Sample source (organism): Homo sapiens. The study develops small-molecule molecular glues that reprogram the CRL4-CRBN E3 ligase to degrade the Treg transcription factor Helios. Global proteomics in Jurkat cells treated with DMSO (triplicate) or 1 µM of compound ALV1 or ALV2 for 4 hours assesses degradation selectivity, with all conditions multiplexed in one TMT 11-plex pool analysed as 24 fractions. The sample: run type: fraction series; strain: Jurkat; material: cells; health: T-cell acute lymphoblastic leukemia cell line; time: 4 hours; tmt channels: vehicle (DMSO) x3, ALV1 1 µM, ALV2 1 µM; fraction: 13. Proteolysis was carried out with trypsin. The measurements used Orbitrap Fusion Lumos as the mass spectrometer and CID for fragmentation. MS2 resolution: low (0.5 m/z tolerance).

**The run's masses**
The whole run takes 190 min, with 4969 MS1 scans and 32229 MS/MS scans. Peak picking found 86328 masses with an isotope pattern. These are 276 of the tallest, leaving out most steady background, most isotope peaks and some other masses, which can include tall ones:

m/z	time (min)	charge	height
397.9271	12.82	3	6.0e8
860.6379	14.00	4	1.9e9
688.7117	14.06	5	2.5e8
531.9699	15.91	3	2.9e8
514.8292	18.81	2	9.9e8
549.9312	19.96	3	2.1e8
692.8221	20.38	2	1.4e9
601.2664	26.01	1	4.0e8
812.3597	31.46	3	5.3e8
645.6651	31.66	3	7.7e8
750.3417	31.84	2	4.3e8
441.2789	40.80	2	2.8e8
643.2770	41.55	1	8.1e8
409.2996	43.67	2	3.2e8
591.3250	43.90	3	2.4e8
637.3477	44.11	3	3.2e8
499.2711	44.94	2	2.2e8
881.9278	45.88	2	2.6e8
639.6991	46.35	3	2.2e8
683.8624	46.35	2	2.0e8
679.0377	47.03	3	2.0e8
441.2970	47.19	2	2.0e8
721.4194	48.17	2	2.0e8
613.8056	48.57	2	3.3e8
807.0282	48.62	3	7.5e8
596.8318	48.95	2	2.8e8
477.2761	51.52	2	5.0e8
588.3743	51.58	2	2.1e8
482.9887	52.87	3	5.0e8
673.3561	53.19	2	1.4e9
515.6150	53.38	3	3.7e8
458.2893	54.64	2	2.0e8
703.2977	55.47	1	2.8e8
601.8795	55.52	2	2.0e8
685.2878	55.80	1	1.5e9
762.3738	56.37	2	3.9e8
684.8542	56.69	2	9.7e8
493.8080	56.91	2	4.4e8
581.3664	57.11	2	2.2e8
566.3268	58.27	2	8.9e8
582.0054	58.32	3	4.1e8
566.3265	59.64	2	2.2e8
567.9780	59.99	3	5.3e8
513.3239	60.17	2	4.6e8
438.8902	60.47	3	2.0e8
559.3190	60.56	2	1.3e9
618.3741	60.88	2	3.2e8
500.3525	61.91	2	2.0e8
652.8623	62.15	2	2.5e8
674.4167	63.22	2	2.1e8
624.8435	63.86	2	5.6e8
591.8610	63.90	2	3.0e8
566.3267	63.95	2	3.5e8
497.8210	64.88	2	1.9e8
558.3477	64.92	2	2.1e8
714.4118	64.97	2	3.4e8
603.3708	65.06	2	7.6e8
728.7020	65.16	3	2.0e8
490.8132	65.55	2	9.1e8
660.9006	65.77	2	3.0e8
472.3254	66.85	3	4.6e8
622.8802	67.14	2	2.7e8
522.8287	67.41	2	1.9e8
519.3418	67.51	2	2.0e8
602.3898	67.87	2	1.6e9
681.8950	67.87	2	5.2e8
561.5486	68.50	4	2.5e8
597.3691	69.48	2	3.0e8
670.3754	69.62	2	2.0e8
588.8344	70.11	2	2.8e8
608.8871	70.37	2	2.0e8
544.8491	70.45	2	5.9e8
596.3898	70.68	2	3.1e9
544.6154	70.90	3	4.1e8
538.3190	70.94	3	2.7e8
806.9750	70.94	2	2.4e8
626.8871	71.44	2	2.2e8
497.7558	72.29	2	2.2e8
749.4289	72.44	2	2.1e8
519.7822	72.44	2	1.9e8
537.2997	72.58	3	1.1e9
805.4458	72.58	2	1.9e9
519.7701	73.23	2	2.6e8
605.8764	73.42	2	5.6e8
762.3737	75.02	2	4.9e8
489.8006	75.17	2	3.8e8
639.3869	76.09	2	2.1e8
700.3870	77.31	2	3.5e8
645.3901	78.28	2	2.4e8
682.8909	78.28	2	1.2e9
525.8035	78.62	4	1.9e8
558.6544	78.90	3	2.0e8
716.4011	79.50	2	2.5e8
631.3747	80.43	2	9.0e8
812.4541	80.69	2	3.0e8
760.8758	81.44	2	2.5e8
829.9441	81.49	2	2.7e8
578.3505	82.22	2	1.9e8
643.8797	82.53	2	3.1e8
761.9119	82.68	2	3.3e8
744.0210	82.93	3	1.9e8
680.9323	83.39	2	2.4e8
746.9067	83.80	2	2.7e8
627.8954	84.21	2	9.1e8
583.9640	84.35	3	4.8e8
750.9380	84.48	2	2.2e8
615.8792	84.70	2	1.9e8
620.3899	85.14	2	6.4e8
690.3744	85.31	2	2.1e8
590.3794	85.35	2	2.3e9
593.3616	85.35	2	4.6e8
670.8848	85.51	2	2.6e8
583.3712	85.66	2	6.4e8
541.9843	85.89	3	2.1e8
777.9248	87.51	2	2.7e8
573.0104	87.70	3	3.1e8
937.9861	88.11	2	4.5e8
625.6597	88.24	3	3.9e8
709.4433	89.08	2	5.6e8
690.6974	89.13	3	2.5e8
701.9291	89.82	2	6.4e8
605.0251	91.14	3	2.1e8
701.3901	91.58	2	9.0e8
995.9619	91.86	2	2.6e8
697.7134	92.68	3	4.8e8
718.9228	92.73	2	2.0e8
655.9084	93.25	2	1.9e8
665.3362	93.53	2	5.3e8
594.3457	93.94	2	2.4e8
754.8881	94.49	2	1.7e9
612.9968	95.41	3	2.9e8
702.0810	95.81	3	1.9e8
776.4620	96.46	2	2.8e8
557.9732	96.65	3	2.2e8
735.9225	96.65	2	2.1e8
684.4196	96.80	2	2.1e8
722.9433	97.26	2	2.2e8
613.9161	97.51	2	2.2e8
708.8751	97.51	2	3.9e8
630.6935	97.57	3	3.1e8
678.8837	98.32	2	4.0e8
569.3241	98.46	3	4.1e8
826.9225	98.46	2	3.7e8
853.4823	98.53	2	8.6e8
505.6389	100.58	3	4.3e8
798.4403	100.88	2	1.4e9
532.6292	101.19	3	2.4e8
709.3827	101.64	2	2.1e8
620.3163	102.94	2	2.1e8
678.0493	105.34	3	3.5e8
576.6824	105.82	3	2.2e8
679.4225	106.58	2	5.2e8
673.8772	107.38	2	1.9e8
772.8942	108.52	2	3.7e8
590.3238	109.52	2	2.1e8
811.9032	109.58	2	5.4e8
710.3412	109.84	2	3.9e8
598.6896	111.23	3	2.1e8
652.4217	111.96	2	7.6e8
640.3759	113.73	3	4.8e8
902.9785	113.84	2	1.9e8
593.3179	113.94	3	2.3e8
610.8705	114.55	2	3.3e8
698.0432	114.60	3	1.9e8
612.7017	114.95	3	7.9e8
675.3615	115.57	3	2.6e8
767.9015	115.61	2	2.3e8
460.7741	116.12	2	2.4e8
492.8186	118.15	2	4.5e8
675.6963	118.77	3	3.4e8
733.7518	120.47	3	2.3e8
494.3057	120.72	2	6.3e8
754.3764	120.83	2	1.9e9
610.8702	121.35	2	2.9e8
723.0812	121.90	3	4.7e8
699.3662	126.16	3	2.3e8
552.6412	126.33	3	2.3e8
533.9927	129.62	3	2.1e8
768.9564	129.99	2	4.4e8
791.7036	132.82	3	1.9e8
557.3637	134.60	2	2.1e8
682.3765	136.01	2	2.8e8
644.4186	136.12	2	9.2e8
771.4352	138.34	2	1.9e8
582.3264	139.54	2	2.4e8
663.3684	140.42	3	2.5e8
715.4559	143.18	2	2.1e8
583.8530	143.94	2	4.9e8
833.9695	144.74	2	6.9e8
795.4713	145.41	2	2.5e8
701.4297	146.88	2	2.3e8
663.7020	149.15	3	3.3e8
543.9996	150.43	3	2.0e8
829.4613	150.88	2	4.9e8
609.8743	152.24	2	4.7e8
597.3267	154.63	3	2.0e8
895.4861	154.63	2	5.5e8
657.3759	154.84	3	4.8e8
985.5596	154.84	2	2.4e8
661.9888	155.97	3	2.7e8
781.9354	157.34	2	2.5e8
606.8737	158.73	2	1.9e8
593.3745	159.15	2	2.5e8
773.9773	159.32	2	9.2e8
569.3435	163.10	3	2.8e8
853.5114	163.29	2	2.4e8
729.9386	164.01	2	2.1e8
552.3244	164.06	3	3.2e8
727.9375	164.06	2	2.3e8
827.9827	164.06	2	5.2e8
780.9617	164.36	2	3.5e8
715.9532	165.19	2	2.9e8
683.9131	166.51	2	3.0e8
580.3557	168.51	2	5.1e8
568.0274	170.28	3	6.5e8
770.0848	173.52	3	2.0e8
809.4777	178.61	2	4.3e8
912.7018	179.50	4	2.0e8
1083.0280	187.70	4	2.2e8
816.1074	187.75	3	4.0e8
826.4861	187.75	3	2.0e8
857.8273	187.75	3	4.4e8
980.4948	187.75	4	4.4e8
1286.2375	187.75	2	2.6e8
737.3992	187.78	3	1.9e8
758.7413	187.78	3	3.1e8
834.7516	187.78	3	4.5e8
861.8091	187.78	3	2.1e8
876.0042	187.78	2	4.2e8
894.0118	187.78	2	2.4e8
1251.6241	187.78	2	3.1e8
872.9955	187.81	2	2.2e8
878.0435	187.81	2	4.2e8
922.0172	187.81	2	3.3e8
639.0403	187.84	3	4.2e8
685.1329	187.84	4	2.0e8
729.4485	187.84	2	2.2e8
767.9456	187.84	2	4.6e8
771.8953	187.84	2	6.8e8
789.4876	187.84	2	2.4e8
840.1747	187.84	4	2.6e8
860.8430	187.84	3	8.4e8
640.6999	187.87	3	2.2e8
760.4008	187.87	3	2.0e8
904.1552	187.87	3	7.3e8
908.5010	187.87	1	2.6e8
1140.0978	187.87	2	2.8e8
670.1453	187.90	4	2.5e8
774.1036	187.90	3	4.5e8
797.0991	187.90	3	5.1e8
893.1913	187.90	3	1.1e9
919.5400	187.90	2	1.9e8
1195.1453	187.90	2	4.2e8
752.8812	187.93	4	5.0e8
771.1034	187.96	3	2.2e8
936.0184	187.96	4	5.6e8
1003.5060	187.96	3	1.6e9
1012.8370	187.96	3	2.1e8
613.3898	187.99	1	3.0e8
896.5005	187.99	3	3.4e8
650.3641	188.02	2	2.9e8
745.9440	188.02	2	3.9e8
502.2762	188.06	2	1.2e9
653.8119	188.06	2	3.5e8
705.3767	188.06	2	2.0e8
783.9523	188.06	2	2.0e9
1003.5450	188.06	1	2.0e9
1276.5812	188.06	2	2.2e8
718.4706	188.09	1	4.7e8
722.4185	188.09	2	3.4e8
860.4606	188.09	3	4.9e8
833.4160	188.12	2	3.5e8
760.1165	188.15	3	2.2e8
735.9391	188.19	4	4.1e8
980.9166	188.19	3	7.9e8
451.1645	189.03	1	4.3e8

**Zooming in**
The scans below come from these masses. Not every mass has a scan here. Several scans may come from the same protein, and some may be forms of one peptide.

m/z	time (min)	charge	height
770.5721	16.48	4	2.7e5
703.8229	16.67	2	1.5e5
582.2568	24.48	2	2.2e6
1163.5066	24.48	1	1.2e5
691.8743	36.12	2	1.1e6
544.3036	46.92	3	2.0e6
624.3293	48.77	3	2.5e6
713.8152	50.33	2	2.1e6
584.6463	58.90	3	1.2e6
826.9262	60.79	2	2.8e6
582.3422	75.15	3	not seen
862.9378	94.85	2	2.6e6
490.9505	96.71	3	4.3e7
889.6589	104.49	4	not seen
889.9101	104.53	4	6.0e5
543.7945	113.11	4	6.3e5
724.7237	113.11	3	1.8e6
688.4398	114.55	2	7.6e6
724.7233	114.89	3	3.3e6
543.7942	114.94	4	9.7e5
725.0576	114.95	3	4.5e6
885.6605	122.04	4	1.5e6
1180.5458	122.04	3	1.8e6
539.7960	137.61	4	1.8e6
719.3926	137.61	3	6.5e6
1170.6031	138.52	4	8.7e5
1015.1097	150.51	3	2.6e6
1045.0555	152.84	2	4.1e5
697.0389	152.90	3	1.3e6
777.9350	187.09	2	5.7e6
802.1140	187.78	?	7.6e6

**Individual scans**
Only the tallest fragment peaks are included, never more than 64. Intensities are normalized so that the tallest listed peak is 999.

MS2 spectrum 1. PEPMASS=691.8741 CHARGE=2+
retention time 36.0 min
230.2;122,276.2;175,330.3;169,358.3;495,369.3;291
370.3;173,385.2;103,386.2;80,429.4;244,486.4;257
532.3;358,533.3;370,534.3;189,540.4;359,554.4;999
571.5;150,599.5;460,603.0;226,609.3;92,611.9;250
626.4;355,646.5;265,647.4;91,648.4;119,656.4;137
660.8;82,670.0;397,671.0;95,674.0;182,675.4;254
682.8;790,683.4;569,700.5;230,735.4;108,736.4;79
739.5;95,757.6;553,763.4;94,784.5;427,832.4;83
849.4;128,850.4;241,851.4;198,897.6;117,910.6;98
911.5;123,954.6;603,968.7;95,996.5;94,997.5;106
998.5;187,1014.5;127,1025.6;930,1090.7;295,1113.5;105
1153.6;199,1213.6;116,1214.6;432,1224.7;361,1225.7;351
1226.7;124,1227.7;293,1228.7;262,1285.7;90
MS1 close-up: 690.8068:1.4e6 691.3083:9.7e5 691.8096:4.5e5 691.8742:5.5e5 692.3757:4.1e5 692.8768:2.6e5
Assigned peaks:
554.4	b(9)^2
1025.6	y(10)
682.8	prec-18^2
954.6	y(9)
683.4	y(6)
757.6	b(6)
358.3	b(1)
599.5	b(4)
784.5	y(7)
626.4	y(5)
1090.7	b(9)-17
486.4	b(3)
429.4	b(2)
700.5	b(5)
276.2	y(2)
330.3	a(1)
571.5	a(4)
897.6	y(8)
739.5	b(6)-18
609.3	y(5)-17
Match: (tmt)-QAGLTGPPRPC(cam), probability 99%
Source protein: Zinc finger MYM-type protein 3 (ZMYM3, Q14202)

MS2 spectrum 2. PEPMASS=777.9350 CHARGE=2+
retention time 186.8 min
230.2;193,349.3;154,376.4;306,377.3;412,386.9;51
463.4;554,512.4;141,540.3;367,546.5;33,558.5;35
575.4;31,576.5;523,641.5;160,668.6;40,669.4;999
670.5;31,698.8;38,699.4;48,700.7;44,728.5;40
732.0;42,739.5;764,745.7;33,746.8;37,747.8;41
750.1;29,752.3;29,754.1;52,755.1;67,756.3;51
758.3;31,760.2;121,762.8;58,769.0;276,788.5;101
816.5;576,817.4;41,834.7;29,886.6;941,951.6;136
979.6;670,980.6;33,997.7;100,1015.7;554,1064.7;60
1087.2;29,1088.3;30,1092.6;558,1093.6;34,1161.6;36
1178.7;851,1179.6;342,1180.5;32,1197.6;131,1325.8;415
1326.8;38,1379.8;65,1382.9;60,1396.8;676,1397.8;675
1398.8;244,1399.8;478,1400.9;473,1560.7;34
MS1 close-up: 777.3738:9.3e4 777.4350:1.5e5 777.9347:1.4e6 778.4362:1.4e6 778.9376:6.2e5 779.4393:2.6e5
Assigned peaks:
669.4	b(3)
886.6	y(5)
1178.7	y(7)
739.5	y(4)
979.6	b(5)
816.5	b(4)
1092.6	b(6)
463.4	y(2)
1015.7	y(6)
576.5	y(3)
377.3	b(1)
540.3	b(2)
376.4	y(1)
769.0	prec-18^2
641.5	a(3)
349.3	a(1)
512.4	a(2)
951.6	a(5)
788.5	a(4)
997.7	y(6)-18
1064.7	a(6)
817.4	b(4) iso1
558.5	y(3)-18
1093.6	b(6) iso1
980.6	b(5) iso1
670.5	b(3) iso1
Match: (tmt)-FYEFYLSK(tmt), probability 99%
Source protein: Zinc finger MYM-type protein 3 (ZMYM3, Q14202)

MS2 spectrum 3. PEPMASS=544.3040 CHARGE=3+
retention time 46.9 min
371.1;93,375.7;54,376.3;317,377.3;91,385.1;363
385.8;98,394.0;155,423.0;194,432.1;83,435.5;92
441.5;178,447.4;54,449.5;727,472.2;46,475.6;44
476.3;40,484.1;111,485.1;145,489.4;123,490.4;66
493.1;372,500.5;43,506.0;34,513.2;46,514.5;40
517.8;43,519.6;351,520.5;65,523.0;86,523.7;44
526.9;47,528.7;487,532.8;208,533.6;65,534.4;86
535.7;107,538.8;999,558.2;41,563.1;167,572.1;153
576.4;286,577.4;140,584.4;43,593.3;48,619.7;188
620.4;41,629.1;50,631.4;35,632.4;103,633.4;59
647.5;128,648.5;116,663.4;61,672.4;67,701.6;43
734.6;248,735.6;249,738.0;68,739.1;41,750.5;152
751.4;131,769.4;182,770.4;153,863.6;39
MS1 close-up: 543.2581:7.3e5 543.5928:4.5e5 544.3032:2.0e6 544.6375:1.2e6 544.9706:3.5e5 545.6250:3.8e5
Assigned peaks:
449.5	b(5)^2
528.7	b(7)^2
493.1	b(6)^2
385.1	b(4)^2
376.3	y(1)
576.4	y(3)
734.6	y(5)
769.4	b(4)
572.1	b(8)^2
577.4	y(3) iso1
647.5	y(4)
489.4	y(2)
632.4	b(3)
377.3	y(1) iso1
432.1	y(6)^2
500.5	y(7)^2
Match: (tmt)-SWEHQSASLK(tmt), probability 99%
Source protein: Ninein (NIN, Q8N4C6)

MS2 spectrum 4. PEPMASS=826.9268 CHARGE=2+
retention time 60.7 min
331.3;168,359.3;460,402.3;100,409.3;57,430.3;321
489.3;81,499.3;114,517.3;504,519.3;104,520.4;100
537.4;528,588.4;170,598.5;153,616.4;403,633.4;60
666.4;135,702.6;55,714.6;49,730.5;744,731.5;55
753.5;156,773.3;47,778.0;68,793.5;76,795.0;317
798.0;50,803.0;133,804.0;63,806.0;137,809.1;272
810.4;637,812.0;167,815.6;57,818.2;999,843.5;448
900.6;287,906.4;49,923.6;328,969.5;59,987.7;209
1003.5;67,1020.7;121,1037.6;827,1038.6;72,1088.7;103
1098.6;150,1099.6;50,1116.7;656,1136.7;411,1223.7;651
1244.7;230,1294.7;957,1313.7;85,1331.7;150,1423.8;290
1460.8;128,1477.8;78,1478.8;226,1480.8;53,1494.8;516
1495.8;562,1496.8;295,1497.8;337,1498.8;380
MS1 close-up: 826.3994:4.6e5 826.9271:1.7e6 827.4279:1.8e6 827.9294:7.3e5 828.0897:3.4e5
Assigned peaks:
818.2	prec-18^2
1294.7	y(12)
1037.6	y(9)
730.5	b(5)
1116.7	b(9)
1223.7	y(11)
810.4	y(7)
537.4	y(4)
517.3	b(3)
359.3	b(1)
843.5	b(6)
1136.7	y(10)
616.4	b(4)
923.6	y(8)
430.3	b(2)
900.6	b(7)
1244.7	b(10)
1478.8	b(12)
987.7	b(8)
588.4	a(4)
331.3	a(1)
753.5	y(6)
598.5	b(4)-18
1331.7	b(11)
1098.6	b(9)-18
666.4	y(5)
1460.8	b(12)-18
499.3	b(3)-18
519.3	y(4)-18 or y(9)^2
402.3	a(2)
1313.7	b(11)-18
489.3	a(3)
793.5	y(7)-17
1038.6	y(9) iso1
969.5	b(8)-18
815.6	a(6)
409.3	y(3)
731.5	b(5) iso1
702.6	a(5)
906.4	y(8)-17
Match: (tmt)-EASVNLGSEQSFR, probability 99%
Source protein: Protein NLRC5 (NLRC5, Q86WI3)

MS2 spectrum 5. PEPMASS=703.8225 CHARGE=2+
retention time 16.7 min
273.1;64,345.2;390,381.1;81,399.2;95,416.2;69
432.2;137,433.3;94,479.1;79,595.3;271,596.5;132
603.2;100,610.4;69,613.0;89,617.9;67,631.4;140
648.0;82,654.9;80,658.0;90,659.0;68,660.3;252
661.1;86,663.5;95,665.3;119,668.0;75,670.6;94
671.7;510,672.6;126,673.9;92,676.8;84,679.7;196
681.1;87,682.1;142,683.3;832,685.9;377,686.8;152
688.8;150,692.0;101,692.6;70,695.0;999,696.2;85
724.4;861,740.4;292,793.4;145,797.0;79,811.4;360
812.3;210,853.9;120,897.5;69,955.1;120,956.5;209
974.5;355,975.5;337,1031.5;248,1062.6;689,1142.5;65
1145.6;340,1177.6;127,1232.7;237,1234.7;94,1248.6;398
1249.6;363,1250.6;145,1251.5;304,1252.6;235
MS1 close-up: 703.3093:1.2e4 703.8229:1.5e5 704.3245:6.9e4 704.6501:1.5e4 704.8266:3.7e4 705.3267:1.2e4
Assigned peaks:
695.0	prec-18^2
724.4	b(4)
683.3	y(6)
1062.6	y(9)
345.2	b(1)
811.4	b(5)
974.5	b(6)
1145.6	b(8)
975.5	y(8)
595.3	b(3)
1031.5	b(7)
1232.7	b(9)
956.5	b(6)-18
793.4	b(5)-18
432.2	b(2)
596.5	b(3) iso1
665.3	y(6)-18
416.2	y(4)-17
Match: (tmt)-DSYESYGNSR, probability 99%
Source protein: RNA-binding motif protein, X chromosome (RBMX, P38159) (or a close relative)

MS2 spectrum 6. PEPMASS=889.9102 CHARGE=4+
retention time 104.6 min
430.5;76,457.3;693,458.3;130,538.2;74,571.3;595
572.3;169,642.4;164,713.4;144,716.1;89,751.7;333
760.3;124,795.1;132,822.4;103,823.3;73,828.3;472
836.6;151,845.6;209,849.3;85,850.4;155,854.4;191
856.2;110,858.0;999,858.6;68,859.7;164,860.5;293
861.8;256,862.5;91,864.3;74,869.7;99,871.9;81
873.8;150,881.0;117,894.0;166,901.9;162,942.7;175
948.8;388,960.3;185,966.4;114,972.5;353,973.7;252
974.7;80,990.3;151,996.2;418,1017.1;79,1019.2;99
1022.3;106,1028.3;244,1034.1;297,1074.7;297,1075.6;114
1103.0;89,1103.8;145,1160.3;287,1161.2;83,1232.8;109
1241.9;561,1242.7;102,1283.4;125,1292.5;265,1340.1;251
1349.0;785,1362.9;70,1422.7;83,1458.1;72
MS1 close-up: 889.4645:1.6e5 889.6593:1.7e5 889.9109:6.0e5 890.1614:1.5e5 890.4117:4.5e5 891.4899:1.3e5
Assigned peaks:
1349.0	b(23)^2
457.3	y(4)
571.3	y(5)
1241.9	b(21)^2
751.7	b(12)^2
1074.7	b(18)^2 or y(10)
860.5	y(8)
1160.3	b(20)^2
1028.3	y(19)^2
845.6	b(14)^2
942.7	y(26)^3
572.3	y(5) iso1
642.4	y(6)
901.9	b(15)^2
713.4	y(7)
795.1	b(13)^2
716.1	b(11)^2
1103.0	b(19)^2
1017.1	b(17)^2
430.5	a(2)
538.2	y(10)^2
1458.1	b(25)^2
Match: (tmt)-DLDGTC(cam)SLHTTASTLDDDGNYTIM(ox)AANPQGR isolated at M+1, probability 75%; or (tmt)-DLDGTC(cam)SLHTTASTLDDDGN(deam)YTIM(ox)AANPQGR, probability 25%
Source protein: Palladin (PALLD, Q8WX93)

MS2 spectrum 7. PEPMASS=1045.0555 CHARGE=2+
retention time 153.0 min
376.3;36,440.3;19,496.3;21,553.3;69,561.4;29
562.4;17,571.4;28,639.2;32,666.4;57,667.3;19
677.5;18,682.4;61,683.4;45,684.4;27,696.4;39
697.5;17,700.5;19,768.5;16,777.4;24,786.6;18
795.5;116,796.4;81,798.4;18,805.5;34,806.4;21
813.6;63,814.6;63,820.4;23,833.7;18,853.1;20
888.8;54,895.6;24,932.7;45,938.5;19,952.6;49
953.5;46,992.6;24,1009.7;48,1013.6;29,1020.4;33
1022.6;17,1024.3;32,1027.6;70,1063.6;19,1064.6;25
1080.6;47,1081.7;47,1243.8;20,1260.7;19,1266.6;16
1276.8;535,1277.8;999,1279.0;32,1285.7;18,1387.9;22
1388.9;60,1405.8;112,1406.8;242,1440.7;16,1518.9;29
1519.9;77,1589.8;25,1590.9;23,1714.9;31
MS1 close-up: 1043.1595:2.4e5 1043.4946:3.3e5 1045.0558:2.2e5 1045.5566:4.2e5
Assigned peaks:
1276.8	y(9)
795.5	b(8)-18 or y(12)^2
1405.8	y(10)
553.3	b(6)-18
813.6	b(8)
1388.9	y(10)-17
666.4	b(7)-18
952.6	y(6)
1009.7	b(10)
1080.6	y(7)
376.3	y(1)
805.5	y(5)
1518.9	y(11)
561.4	y(3)
571.4	b(6)
1589.8	y(12)
992.6	b(10)-17
1590.9	y(12) iso1
1387.9	y(10)-18
806.4	y(5) iso1
667.3	b(7)-18 iso1
Match: LTVADALEPVQFEDGQK(tmt), probability 99%
Source protein: cAMP-dependent protein kinase type I-alpha regulatory subunit (PRKAR1A, P10644)

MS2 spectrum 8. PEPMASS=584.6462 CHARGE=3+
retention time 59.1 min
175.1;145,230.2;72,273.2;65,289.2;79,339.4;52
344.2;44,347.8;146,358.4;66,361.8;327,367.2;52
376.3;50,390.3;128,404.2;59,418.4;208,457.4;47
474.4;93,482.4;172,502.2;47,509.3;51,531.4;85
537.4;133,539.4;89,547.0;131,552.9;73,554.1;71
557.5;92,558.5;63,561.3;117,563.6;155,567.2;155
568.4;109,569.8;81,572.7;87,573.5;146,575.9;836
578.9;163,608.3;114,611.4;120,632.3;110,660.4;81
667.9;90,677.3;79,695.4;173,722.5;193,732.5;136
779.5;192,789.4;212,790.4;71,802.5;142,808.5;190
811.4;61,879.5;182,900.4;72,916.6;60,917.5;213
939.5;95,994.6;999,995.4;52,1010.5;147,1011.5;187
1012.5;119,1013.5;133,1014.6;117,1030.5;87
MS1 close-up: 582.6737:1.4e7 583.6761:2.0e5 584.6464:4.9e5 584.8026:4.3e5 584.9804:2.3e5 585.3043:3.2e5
Assigned peaks:
361.8	b(4)^2
917.5	y(7)
789.4	y(6)
418.4	y(3) or b(5)^2
722.5	b(4)
482.4	b(6)^2
578.9	prec-18^3
175.1	y(1)
732.5	b(10)^2
1013.5	y(8)-17
547.0	b(7)^2
611.4	b(8)^2
557.5	a(3)
667.9	b(9)^2
1030.5	y(8)
531.4	y(4)
660.4	y(5)
289.2	y(2)
790.4	y(6) iso1
457.4	b(2)
Match: (tmt)-INQHLQEELENR, probability 99%
Source protein: Ninein (NIN, Q8N4C6)

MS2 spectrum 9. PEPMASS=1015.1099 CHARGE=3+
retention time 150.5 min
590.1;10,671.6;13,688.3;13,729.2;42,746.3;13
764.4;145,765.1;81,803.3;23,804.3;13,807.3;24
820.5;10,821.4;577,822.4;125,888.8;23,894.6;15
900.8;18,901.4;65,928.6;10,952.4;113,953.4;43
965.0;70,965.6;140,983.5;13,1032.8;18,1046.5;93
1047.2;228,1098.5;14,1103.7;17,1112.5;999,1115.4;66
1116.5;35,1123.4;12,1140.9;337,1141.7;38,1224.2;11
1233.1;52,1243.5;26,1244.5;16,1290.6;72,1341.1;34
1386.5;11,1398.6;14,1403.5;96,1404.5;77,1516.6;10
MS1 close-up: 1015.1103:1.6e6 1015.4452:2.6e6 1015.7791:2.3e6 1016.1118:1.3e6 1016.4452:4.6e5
Assigned peaks:
1112.5	b(16)^2
821.4	y(8)
1140.9	b(17)^2
764.4	y(7)
822.4	y(8) iso1
952.4	y(9)
1403.5	y(12)
1046.5	b(15)^2
1404.5	y(12) iso1
965.0	b(14)^2
1115.4	y(10)
953.4	y(9) iso1
729.2	b(10)^2
1116.5	y(10) iso1
1243.5	y(11)
803.3	y(8)-18
1244.5	y(11) iso1
804.3	y(8)-18 iso1
928.6	b(6)
1516.6	y(13)
Match: (tmt)-ENQVVELHYDAIC(cam)QYMGPSDTDDD, probability 99%
Source protein: G-patch domain and KOW motifs-containing protein (GPKOW, Q92917)

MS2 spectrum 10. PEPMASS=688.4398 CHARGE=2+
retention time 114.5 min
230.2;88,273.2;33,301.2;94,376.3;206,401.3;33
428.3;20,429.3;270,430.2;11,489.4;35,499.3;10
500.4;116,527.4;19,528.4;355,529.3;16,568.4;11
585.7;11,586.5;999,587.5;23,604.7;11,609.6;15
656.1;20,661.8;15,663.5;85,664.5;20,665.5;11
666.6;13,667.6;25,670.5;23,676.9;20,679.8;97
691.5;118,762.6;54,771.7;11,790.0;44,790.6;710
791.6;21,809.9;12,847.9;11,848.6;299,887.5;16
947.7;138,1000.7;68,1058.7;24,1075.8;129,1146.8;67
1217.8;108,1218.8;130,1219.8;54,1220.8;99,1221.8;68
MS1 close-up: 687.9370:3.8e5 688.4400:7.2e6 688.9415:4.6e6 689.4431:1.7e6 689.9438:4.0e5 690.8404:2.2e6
Assigned peaks:
586.5	y(3)
790.6	b(5)
528.4	b(3)
848.6	y(5)
429.3	b(2)
376.3	y(1)
947.7	y(6)
1075.8	y(7)
691.5	b(4)
500.4	a(3)
679.8	prec-18^2
301.2	b(1)
663.5	a(4)
1000.7	b(7)
762.6	a(5)
489.4	y(2)
273.2	a(1)
401.3	a(2)
667.6	y(4)-18
1058.7	y(7)-17
587.5	y(3) iso1
791.6	b(5) iso1
529.3	b(3) iso1
430.2	b(2) iso1
Match: (tmt)-AQVYVPLK(tmt), probability 99%
Source protein: Kinetochore protein NDC80 homolog (NDC80, O14777)

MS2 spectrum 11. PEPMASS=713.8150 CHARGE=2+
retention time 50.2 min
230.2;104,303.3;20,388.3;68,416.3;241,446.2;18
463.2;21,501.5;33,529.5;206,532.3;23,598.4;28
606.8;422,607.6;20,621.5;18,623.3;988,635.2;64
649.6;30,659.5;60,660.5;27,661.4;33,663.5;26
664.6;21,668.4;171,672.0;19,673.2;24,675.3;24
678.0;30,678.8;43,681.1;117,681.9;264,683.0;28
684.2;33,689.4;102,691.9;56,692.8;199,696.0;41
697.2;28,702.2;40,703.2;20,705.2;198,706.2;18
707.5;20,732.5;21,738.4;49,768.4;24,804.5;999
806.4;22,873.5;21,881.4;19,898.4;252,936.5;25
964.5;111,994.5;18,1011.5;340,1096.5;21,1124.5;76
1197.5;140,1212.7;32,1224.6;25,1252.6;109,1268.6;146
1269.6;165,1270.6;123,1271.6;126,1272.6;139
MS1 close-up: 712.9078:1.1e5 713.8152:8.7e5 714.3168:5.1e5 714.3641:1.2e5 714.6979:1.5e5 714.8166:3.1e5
Assigned peaks:
804.5	b(4)
623.3	y(4)
1011.5	y(7)
898.4	y(6)
416.3	b(1)
529.5	b(2)
705.2	prec-18^2
964.5	b(5)
1252.6	b(7)
689.4	b(3)
1124.5	b(6)
388.3	a(1)
738.4	y(5)
501.5	a(2)
661.4	a(3)
1224.6	a(7)
936.5	a(5)
463.2	y(3)
1096.5	a(6)
303.3	y(2)
881.4	y(6)-17
994.5	y(7)-17
Match: (tmt)-WIC(cam)DC(cam)C(cam)QR, probability 99%
Source protein: PHD finger protein 10 (PHF10, Q8WUB8)

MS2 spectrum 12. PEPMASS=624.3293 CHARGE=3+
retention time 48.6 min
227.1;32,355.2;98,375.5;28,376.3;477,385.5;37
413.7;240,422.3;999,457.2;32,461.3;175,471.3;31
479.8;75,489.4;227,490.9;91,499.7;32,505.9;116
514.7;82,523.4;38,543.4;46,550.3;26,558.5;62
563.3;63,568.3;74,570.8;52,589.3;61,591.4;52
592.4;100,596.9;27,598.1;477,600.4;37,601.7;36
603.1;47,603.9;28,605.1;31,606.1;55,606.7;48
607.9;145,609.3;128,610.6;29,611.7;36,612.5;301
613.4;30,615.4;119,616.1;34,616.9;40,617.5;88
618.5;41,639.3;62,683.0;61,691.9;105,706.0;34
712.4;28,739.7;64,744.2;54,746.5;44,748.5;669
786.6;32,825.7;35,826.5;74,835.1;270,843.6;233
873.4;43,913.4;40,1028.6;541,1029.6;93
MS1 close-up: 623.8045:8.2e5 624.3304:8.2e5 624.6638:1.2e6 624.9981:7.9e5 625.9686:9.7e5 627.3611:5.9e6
Assigned peaks:
422.3	y(5)^2
748.5	b(12)^2
1028.6	b(8)
376.3	y(1)
413.7	b(6)^2
843.6	y(5)
489.4	y(2)
461.3	b(2)
609.3	y(9)^2
505.9	b(8)-18^2
691.9	b(11)^2
1029.6	b(8) iso1
617.5	y(3)
479.8	y(6)^2
563.3	b(9)^2
746.5	y(4)
618.5	y(3) iso1
913.4	b(7)
523.4	y(7)^2
825.7	y(5)-18
706.0	y(11)^2
712.4	b(5)
Match: (tmt)-C(cam)APPGNSDPEQLK(tmt), probability 99%
Source protein: Phosphopentomutase (PGM2, Q96G03)

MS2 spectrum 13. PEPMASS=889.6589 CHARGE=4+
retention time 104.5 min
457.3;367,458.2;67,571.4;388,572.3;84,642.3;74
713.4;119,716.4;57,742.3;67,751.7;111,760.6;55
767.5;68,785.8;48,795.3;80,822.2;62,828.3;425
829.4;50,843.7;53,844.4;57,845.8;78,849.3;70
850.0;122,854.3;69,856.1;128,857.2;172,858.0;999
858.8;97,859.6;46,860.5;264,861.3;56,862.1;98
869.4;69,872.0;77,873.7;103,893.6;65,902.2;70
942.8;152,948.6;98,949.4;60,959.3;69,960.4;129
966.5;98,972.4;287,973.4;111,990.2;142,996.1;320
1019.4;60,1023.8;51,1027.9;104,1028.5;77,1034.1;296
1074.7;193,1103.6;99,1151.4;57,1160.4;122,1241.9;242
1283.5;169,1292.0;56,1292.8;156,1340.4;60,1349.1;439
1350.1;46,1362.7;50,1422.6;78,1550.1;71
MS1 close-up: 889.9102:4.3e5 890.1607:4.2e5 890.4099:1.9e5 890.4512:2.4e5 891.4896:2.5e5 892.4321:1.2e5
Assigned peaks:
1349.1	b(23)^2
571.4	y(5)
457.3	y(4)
860.5	y(8)
1241.9	b(21)^2
1074.7	b(18)^2 or y(10)
942.8	y(26)^3
960.4	b(7)-18
1160.4	b(20)^2
713.4	y(7)
751.7	b(12)^2
572.3	y(5) iso1
795.3	b(13)^2
642.3	y(6)
902.2	b(15)^2
458.2	y(4) iso1
861.3	y(8) iso1
Match: (tmt)-DLDGTC(cam)SLHTTASTLDDDGNYTIM(ox)AANPQGR, probability 99%
Source protein: Palladin (PALLD, Q8WX93)

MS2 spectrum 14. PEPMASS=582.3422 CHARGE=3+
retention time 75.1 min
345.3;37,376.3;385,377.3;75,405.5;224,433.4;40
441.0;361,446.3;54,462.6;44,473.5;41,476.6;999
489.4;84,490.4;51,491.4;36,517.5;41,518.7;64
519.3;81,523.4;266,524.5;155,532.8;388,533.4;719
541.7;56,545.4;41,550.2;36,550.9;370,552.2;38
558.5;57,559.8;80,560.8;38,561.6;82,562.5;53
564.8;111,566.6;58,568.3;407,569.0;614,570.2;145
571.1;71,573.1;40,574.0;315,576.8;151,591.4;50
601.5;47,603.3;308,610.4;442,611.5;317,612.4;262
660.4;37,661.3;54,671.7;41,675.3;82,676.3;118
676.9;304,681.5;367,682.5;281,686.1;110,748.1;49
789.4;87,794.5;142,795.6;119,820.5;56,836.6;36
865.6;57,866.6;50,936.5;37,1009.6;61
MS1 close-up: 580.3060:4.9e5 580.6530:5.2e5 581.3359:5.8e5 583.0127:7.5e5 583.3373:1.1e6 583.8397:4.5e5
Assigned peaks:
476.6	b(7)^2
610.4	y(3)
568.3	b(9)^2
532.8	y(8)^2 or b(8)^2
376.3	y(1)
681.5	y(4) or b(4)
441.0	b(6)^2
523.4	y(2)
405.5	b(5)^2
576.8	prec-18^3
794.5	y(5)
377.3	y(1) iso1
865.6	y(6)
601.5	y(9)^2
936.5	y(7)
Match: (tmt)-NSIHQAALASFK(tmt), probability 99%
Source protein: Ninein (NIN, Q8N4C6)

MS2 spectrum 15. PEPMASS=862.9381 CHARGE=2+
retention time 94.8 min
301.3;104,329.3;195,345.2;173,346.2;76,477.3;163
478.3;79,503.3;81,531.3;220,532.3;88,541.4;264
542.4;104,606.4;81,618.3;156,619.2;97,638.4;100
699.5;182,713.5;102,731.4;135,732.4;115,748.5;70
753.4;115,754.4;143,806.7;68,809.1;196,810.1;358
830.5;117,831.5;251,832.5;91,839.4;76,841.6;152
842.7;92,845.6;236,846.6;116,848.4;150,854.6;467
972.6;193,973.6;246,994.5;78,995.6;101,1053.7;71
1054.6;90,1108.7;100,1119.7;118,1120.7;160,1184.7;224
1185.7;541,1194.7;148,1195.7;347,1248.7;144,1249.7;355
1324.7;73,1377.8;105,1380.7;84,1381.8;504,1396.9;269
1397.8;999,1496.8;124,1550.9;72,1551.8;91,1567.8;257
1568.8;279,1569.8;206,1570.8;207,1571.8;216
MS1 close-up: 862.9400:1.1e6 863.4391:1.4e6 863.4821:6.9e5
Assigned peaks:
831.5	a(6)
531.3	b(3)
972.6	b(7)
345.2	b(1)
477.3	y(4)
618.3	b(4)
841.6	b(6)-18
848.4	y(7)-18
1194.7	y(10)
1248.7	b(9)
731.4	b(5)
1119.7	b(8)
753.4	y(6)
713.5	b(5)-18
842.7	b(6)-18 iso1
532.3	b(3) iso1
1380.7	y(12)
503.3	a(3)
606.4	y(5)
994.5	y(8)
1550.9	b(12)
Match: (tmt)-DGESLQLFEQSSR, probability 99%
Source protein: Phenylalanine--tRNA ligase, mitochondrial (FARS2, O95363)

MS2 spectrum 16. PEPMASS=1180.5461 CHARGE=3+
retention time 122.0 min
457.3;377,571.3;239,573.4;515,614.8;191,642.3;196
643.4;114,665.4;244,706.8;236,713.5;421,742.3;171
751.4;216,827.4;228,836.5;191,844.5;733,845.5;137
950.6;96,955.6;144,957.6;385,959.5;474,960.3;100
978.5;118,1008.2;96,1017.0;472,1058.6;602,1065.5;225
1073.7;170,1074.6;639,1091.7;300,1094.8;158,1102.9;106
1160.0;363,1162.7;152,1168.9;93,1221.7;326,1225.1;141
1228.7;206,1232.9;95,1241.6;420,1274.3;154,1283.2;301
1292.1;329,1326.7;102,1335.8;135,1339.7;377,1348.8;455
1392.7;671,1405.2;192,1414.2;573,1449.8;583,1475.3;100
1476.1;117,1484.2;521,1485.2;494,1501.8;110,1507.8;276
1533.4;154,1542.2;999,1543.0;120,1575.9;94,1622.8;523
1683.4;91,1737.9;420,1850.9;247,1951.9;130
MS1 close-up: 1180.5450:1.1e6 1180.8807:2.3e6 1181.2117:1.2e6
Against scan 13, this peptide measures about 15.99 Da lighter. Recurring here: scan 13's b(12)^2, b(20)^2, b(21)^2, b(23)^2, y(4), y(5), y(6) and y(7). Shifted by that mass: that scan's y(8) to 844.5.
Assigned peaks:
1542.2	b(27)^2 or y(29)^2
844.5	y(8)
1392.7	y(13)
1074.6	b(18)^2
1058.6	y(10)
1449.8	b(25)^2
1414.2	b(24)^2
1622.8	y(15)
1484.2	y(28)^2
573.4	b(3)
959.5	b(16)^2
1017.0	b(17)^2
1348.8	b(23)^2
713.5	y(7)
1241.6	b(21)^2
1737.9	y(16)
957.6	y(9)
457.3	y(4)
1339.7	b(23)-18^2
1160.0	b(20)^2
1292.1	b(22)^2
1221.7	y(11)
1283.2	b(22)-18^2
1091.7	b(8)
1507.8	y(14)
1850.9	y(17)
665.4	b(10)^2
571.3	y(5)
827.4	y(8)-17
1065.5	b(18)-18^2
751.4	b(12)^2
1228.7	b(9)
642.3	y(6)
1405.2	y(26)^2 or b(24)-18^2
614.8	b(9)^2
1073.7	b(8)-18
1533.4	b(27)-18^2 or y(29)-17^2
1225.1	y(23)^2
1335.8	y(12)
1951.9	y(18)
978.5	b(7)
1501.8	b(12)
1102.9	b(19)^2
1475.3	y(28)-18^2
950.6	b(16)-18^2 or a(7)
1008.2	b(17)-18^2
1683.4	b(30)^2
Match: (tmt)-DLDGTC(cam)SLHTTASTLDDDGNYTIMAANPQGR, probability 99%
Source protein: Palladin (PALLD, Q8WX93)

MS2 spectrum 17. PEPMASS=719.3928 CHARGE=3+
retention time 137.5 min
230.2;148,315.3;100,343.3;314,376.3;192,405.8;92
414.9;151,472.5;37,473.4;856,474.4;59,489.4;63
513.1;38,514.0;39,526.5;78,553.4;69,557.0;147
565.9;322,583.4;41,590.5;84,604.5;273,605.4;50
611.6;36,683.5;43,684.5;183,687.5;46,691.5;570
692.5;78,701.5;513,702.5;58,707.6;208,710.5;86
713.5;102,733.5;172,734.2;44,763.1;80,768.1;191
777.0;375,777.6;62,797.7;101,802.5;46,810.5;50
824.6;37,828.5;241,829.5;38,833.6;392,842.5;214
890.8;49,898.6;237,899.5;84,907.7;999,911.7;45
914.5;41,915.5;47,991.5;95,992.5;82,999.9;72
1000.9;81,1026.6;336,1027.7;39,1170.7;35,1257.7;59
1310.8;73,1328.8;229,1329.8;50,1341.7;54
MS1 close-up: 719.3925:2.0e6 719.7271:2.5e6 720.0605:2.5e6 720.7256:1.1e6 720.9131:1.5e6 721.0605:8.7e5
Assigned peaks:
907.7	y(15)^2
473.4	y(2)
691.5	y(4)
833.6	b(14)-18^2
777.0	b(13)^2
1026.6	b(7)
565.9	y(9)^2
343.3	b(1)
604.5	y(3)
828.5	y(5)
898.6	y(15)-18^2
1328.8	b(11)
842.5	b(14)^2
376.3	y(1)
768.1	b(13)-18^2
684.5	b(4)
733.5	b(12)^2
414.9	y(5)^2
557.0	y(9)-18^2
713.5	prec-18^3
797.7	b(5)
315.3	a(1)
899.5	y(6)
692.5	y(4) iso1
1310.8	b(11)-18
553.4	b(3)
1257.7	b(10)
474.4	y(2) iso1
1341.7	y(11)-18
605.4	y(3) iso1
1329.8	b(11) iso1
810.5	y(5)-18
802.5	y(13)^2
911.7	b(6)
1027.7	b(7) iso1
829.5	y(5) iso1
1170.7	b(9)
Match: (tmt)-IPLMLNDSGSAHSMPK(tmt), probability 99%
Source protein: Heat shock factor protein 1 (HSF1, Q00613)

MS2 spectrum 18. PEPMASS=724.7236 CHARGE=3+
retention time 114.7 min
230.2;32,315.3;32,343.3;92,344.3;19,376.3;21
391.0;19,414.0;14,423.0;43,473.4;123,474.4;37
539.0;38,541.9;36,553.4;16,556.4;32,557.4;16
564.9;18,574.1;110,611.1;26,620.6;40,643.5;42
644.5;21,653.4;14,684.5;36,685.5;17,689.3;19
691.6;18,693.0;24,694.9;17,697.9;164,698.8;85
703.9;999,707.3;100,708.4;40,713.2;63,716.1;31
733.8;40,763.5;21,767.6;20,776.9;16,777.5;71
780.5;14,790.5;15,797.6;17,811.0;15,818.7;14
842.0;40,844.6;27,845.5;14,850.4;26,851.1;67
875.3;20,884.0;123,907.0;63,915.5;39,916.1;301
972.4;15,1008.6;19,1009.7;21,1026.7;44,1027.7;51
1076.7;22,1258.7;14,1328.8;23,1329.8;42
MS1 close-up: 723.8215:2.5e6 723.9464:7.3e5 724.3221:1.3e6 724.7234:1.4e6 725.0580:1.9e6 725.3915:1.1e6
Relative to scan 17, this peptide measures about 15.99 Da heavier. Shared peaks include that scan's b(1), b(4), b(7), b(11), b(12)^2, y(1) and y(2). Moved by the same mass, divided by the ion's charge: that scan's b(14)^2 to 850.4, y(4) to 707.3, y(5) to 844.6, y(9)^2 to 574.1.
Assigned peaks:
473.4	y(2)
574.1	y(9)^2
707.3	y(4)
343.3	b(1)
1026.7	b(7)
708.4	y(4) iso1
733.8	b(12)^2
474.4	y(2) iso1
684.5	b(4)
315.3	a(1)
844.6	y(5)
850.4	b(14)^2
1328.8	b(11)
376.3	y(1)
1009.7	b(7)-17
685.5	b(4) iso1
845.5	y(5) iso1
Match: (tmt)-IPLMLNDSGSAHSM(ox)PK(tmt), probability 99%
Source protein: Heat shock factor protein 1 (HSF1, Q00613)

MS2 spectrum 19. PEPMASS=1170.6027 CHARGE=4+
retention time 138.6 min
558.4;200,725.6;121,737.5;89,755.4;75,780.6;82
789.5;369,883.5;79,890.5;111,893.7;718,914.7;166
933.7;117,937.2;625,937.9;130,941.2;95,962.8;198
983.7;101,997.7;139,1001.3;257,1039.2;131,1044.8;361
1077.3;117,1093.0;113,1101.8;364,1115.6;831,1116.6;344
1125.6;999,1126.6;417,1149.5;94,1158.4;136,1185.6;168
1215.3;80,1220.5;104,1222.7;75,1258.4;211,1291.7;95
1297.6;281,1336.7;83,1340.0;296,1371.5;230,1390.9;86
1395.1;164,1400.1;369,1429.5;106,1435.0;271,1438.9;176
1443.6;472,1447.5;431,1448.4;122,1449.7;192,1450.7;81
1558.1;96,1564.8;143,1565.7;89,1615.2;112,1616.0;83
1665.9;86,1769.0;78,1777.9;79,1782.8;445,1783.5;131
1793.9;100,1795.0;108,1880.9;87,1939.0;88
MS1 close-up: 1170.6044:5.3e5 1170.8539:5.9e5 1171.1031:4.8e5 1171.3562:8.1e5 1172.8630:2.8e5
Assigned peaks:
1125.6	b(7)
1115.6	y(8)
893.7	y(12)^2
937.2	y(13)^2
1443.6	y(23)^2
1782.8	b(28)^2
1447.5	b(24)^2
1126.6	b(7) iso1
789.5	y(5)
1400.1	y(22)^2
1101.8	y(16)^2
1044.8	y(15)^2
1116.6	y(8) iso1
1340.0	b(22)^2
1001.3	y(14)^2
1371.5	y(21)^2
1258.4	y(19)^2
558.4	y(8)^2
962.8	y(23)^3
1449.7	b(10)
1185.6	y(29)^3
914.7	y(21)^3
1564.8	b(11)
997.7	b(6)
1158.4	y(17)^2
1039.2	y(25)^3
725.6	b(10)^2
1077.3	y(26)^3
933.7	y(22)^3
1615.2	y(26)^2
890.5	y(6)
1795.0	b(13) iso1
1793.9	b(13)
1558.1	y(25)^2
941.2	b(14)^2
1565.7	b(11) iso1
1880.9	b(14)
1390.9	y(22)-18^2
1665.9	b(12)
1336.7	b(9)
780.6	y(10)^2
1450.7	b(10) iso1
1777.9	y(29)^2
883.5	b(5)
755.4	b(4)
1222.7	b(8)
Match: (tmt)-FYSQQNQPNLDTQSGPESLLNSQSPESK(tmt)PQTPSQTK(tmt) isolated at M+1, probability 40%; or (tmt)-FYSQQNQPNLDTQSGPESLLN(deam)SQSPESK(tmt)PQTPSQTK(tmt), probability 20%; or (tmt)-FYSQQNQPNLDTQ(deam)SGPESLLNSQSPESK(tmt)PQTPSQTK(tmt), probability 10%
Source protein: Zinc finger MYM-type protein 3 (ZMYM3, Q14202), if the peptide is right

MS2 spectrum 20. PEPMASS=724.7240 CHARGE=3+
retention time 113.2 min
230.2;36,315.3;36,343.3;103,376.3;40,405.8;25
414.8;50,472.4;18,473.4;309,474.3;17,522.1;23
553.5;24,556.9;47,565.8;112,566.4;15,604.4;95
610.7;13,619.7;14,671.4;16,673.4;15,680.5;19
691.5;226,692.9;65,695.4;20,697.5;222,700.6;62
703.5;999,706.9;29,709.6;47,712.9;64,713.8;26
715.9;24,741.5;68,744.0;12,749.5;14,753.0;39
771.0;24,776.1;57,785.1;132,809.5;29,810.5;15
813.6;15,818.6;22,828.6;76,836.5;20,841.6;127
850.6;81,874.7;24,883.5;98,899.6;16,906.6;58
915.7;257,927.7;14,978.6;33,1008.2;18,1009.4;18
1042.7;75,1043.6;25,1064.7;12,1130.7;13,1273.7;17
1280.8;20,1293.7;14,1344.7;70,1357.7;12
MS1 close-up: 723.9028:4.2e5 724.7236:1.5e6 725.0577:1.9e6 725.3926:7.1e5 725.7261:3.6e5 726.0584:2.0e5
Same precursor as scan 18. A modification may sit on another residue here, which would move the fragments between the two sites. Shared peaks include that scan's b(1), b(14)^2, y(1) and y(2).
Assigned peaks:
473.4	y(2)
915.7	y(15)^2
691.5	y(4)
785.1	b(13)^2
841.6	b(14)-18^2
565.8	y(9)^2 or b(8)^2
343.3	b(1)
604.4	y(3)
850.6	b(14)^2
828.6	y(5)
1042.7	b(7)
1344.7	b(11)
741.5	b(12)^2
700.6	b(4)
906.6	y(15)-18^2
776.1	b(13)-18^2
414.8	y(5)^2
376.3	y(1)
315.3	a(1)
553.5	b(3)
1273.7	b(10)
474.3	y(2) iso1
813.6	b(5)
Match: (tmt)-IPLM(ox)LNDSGSAHSMPK(tmt), probability 99%
Source protein: Heat shock factor protein 1 (HSF1, Q00613)

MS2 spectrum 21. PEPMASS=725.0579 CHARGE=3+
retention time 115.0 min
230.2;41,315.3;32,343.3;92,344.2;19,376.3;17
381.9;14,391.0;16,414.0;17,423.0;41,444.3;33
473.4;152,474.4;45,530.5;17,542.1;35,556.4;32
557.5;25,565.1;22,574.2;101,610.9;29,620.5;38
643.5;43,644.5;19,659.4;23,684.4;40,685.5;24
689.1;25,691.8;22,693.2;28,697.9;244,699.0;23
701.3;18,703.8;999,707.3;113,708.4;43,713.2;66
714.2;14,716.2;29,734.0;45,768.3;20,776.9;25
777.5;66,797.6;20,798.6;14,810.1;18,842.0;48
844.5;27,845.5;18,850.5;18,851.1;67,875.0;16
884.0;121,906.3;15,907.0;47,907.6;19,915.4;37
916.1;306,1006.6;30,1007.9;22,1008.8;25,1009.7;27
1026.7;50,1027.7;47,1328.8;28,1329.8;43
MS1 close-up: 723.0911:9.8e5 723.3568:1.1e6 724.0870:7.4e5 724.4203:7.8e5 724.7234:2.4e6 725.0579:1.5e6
Assigned peaks:
473.4	y(2)
707.3	y(4)
574.2	y(9)^2
343.3	b(1)
1026.7	b(7)
474.4	y(2) iso1
708.4	y(4) iso1
684.4	b(4)
315.3	a(1)
1328.8	b(11)
844.5	y(5)
776.9	b(13)^2
685.5	b(4) iso1
797.6	b(5)
845.5	y(5) iso1
Match: (tmt)-IPLMLNDSGSAHSM(ox)PK(tmt) isolated at M+1, probability 98%
Source protein: Heat shock factor protein 1 (HSF1, Q00613)

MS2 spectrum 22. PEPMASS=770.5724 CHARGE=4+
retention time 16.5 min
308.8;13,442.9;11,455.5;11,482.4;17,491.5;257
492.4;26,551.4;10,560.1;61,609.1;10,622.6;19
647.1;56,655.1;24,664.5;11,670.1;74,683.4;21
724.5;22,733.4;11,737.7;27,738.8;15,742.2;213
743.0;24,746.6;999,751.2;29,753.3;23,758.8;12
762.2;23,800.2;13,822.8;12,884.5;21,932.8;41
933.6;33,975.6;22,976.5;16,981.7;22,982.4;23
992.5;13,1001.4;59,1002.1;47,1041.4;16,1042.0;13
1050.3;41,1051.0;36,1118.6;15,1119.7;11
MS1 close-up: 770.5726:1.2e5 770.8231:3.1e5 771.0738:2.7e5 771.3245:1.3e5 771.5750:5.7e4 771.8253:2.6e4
Assigned peaks:
491.5	b(6)^2
560.1	b(7)^2
1050.3	y(18)^2
975.6	y(8)
683.4	y(6)
976.5	y(8) iso1
Match: (tmt)-DRDYSDHPSGGSYRDS(ph)YESYGNSR, probability 20%; or (tmt)-DRDYSDHPSGGS(ph)YRDSYESYGNSR, probability 20%; or (tmt)-DRDYSDHPS(ph)GGSYRDSYESYGNSR, probability 20%
Source protein: RNA-binding motif protein, X chromosome (RBMX, P38159) (or a close relative), if the peptide is right

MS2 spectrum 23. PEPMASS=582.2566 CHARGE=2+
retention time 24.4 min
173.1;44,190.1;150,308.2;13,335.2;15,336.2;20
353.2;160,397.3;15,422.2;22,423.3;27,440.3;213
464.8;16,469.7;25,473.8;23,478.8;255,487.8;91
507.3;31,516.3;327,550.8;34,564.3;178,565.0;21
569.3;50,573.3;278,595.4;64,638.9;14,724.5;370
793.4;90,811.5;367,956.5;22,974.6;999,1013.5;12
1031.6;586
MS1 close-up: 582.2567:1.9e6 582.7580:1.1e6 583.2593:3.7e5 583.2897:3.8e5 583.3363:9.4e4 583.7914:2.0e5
Compared with scan 5, this peptide measures about 243.13 Da lighter. Recurring here: scan 5's b(3), b(4), b(5), b(6) and b(7). Moved by the same mass: scan 5's y(6) to 440.3 (y(4) here).
Assigned peaks:
974.6	b(6)
1031.6	b(7)
724.5	b(4)
811.5	b(5)
573.3	prec-18^2
440.3	y(4)
353.2	y(3)
190.1	y(2)
793.4	b(5)-18
595.4	b(3)
569.3	y(5)
173.1	y(2)-17
423.3	y(4)-17
956.5	b(6)-18
422.2	y(4)-18
336.2	y(3)-17
335.2	y(3)-18
1013.5	b(7)-18
Match: (tmt)-DSYESYGN, probability 99%
Source protein: RNA-binding motif protein, X chromosome (RBMX, P38159) (or a close relative)

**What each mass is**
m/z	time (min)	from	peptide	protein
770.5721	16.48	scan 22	(tmt)-DRDYSDHPSGGSYRDS(ph)YESYGNSR (only a guess)	RBMX (or a close relative), if the peptide is right
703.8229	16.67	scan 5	(tmt)-DSYESYGNSR	RBMX (or a close relative)
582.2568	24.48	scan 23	(tmt)-DSYESYGN	RBMX (or a close relative)
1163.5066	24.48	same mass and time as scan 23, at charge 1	(tmt)-DSYESYGN	RBMX (or a close relative)
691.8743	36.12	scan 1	(tmt)-QAGLTGPPRPC(cam)	ZMYM3
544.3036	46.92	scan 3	(tmt)-SWEHQSASLK(tmt)	NIN
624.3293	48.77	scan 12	(tmt)-C(cam)APPGNSDPEQLK(tmt)	PGM2
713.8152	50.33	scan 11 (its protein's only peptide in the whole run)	(tmt)-WIC(cam)DC(cam)C(cam)QR	PHF10 (rests on one peptide)
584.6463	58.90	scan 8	(tmt)-INQHLQEELENR	NIN
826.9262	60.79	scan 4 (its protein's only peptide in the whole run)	(tmt)-EASVNLGSEQSFR	NLRC5 (rests on one peptide)
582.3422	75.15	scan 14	(tmt)-NSIHQAALASFK(tmt)	NIN
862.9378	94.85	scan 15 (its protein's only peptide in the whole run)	(tmt)-DGESLQLFEQSSR	FARS2 (rests on one peptide)
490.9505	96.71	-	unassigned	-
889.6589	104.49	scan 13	(tmt)-DLDGTC(cam)SLHTTASTLDDDGNYTIM(ox)AANPQGR	PALLD
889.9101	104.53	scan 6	(tmt)-DLDGTC(cam)SLHTTASTLDDDGNYTIM(ox)AANPQGR isolated at M+1 (uncertain)	PALLD
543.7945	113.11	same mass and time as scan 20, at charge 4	(tmt)-IPLM(ox)LNDSGSAHSMPK(tmt)	HSF1
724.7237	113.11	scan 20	(tmt)-IPLM(ox)LNDSGSAHSMPK(tmt)	HSF1
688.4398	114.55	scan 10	(tmt)-AQVYVPLK(tmt)	NDC80
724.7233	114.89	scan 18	(tmt)-IPLMLNDSGSAHSM(ox)PK(tmt)	HSF1
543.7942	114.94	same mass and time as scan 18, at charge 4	(tmt)-IPLMLNDSGSAHSM(ox)PK(tmt)	HSF1
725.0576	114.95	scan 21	(tmt)-IPLMLNDSGSAHSM(ox)PK(tmt) isolated at M+1	HSF1
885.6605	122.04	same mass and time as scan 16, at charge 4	(tmt)-DLDGTC(cam)SLHTTASTLDDDGNYTIMAANPQGR	PALLD
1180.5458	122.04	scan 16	(tmt)-DLDGTC(cam)SLHTTASTLDDDGNYTIMAANPQGR	PALLD
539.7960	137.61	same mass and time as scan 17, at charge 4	(tmt)-IPLMLNDSGSAHSMPK(tmt)	HSF1
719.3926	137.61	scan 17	(tmt)-IPLMLNDSGSAHSMPK(tmt)	HSF1
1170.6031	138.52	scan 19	(tmt)-FYSQQNQPNLDTQSGPESLLNSQSPESK(tmt)PQTPSQTK(tmt) isolated at M+1 (only a guess)	ZMYM3, if the peptide is right
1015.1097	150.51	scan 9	(tmt)-ENQVVELHYDAIC(cam)QYMGPSDTDDD	GPKOW
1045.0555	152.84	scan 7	LTVADALEPVQFEDGQK(tmt)	PRKAR1A
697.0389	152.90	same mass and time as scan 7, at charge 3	LTVADALEPVQFEDGQK(tmt)	PRKAR1A
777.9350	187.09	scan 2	(tmt)-FYEFYLSK(tmt)	ZMYM3
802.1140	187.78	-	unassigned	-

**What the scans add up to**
- Scans 1 and 2: 2 peptides of Zinc finger MYM-type protein 3 (ZMYM3, Q14202). These scans cover residues 536-546 and 1299-1306 of its 1370 residues. Scan 19 may belong here too.
- Scans 3, 8 and 14: 3 peptides of Ninein (NIN, Q8N4C6). These scans cover residues 355-366, 1749-1758 and 2007-2018 of its 2090 residues.
- Scans 5 and 23: 2 peptides of RNA-binding motif protein, X chromosome (RBMX, P38159). These scans cover residues 283-292 of its 391 residues. Each could also come from a close relative. Scan 22 may belong here too.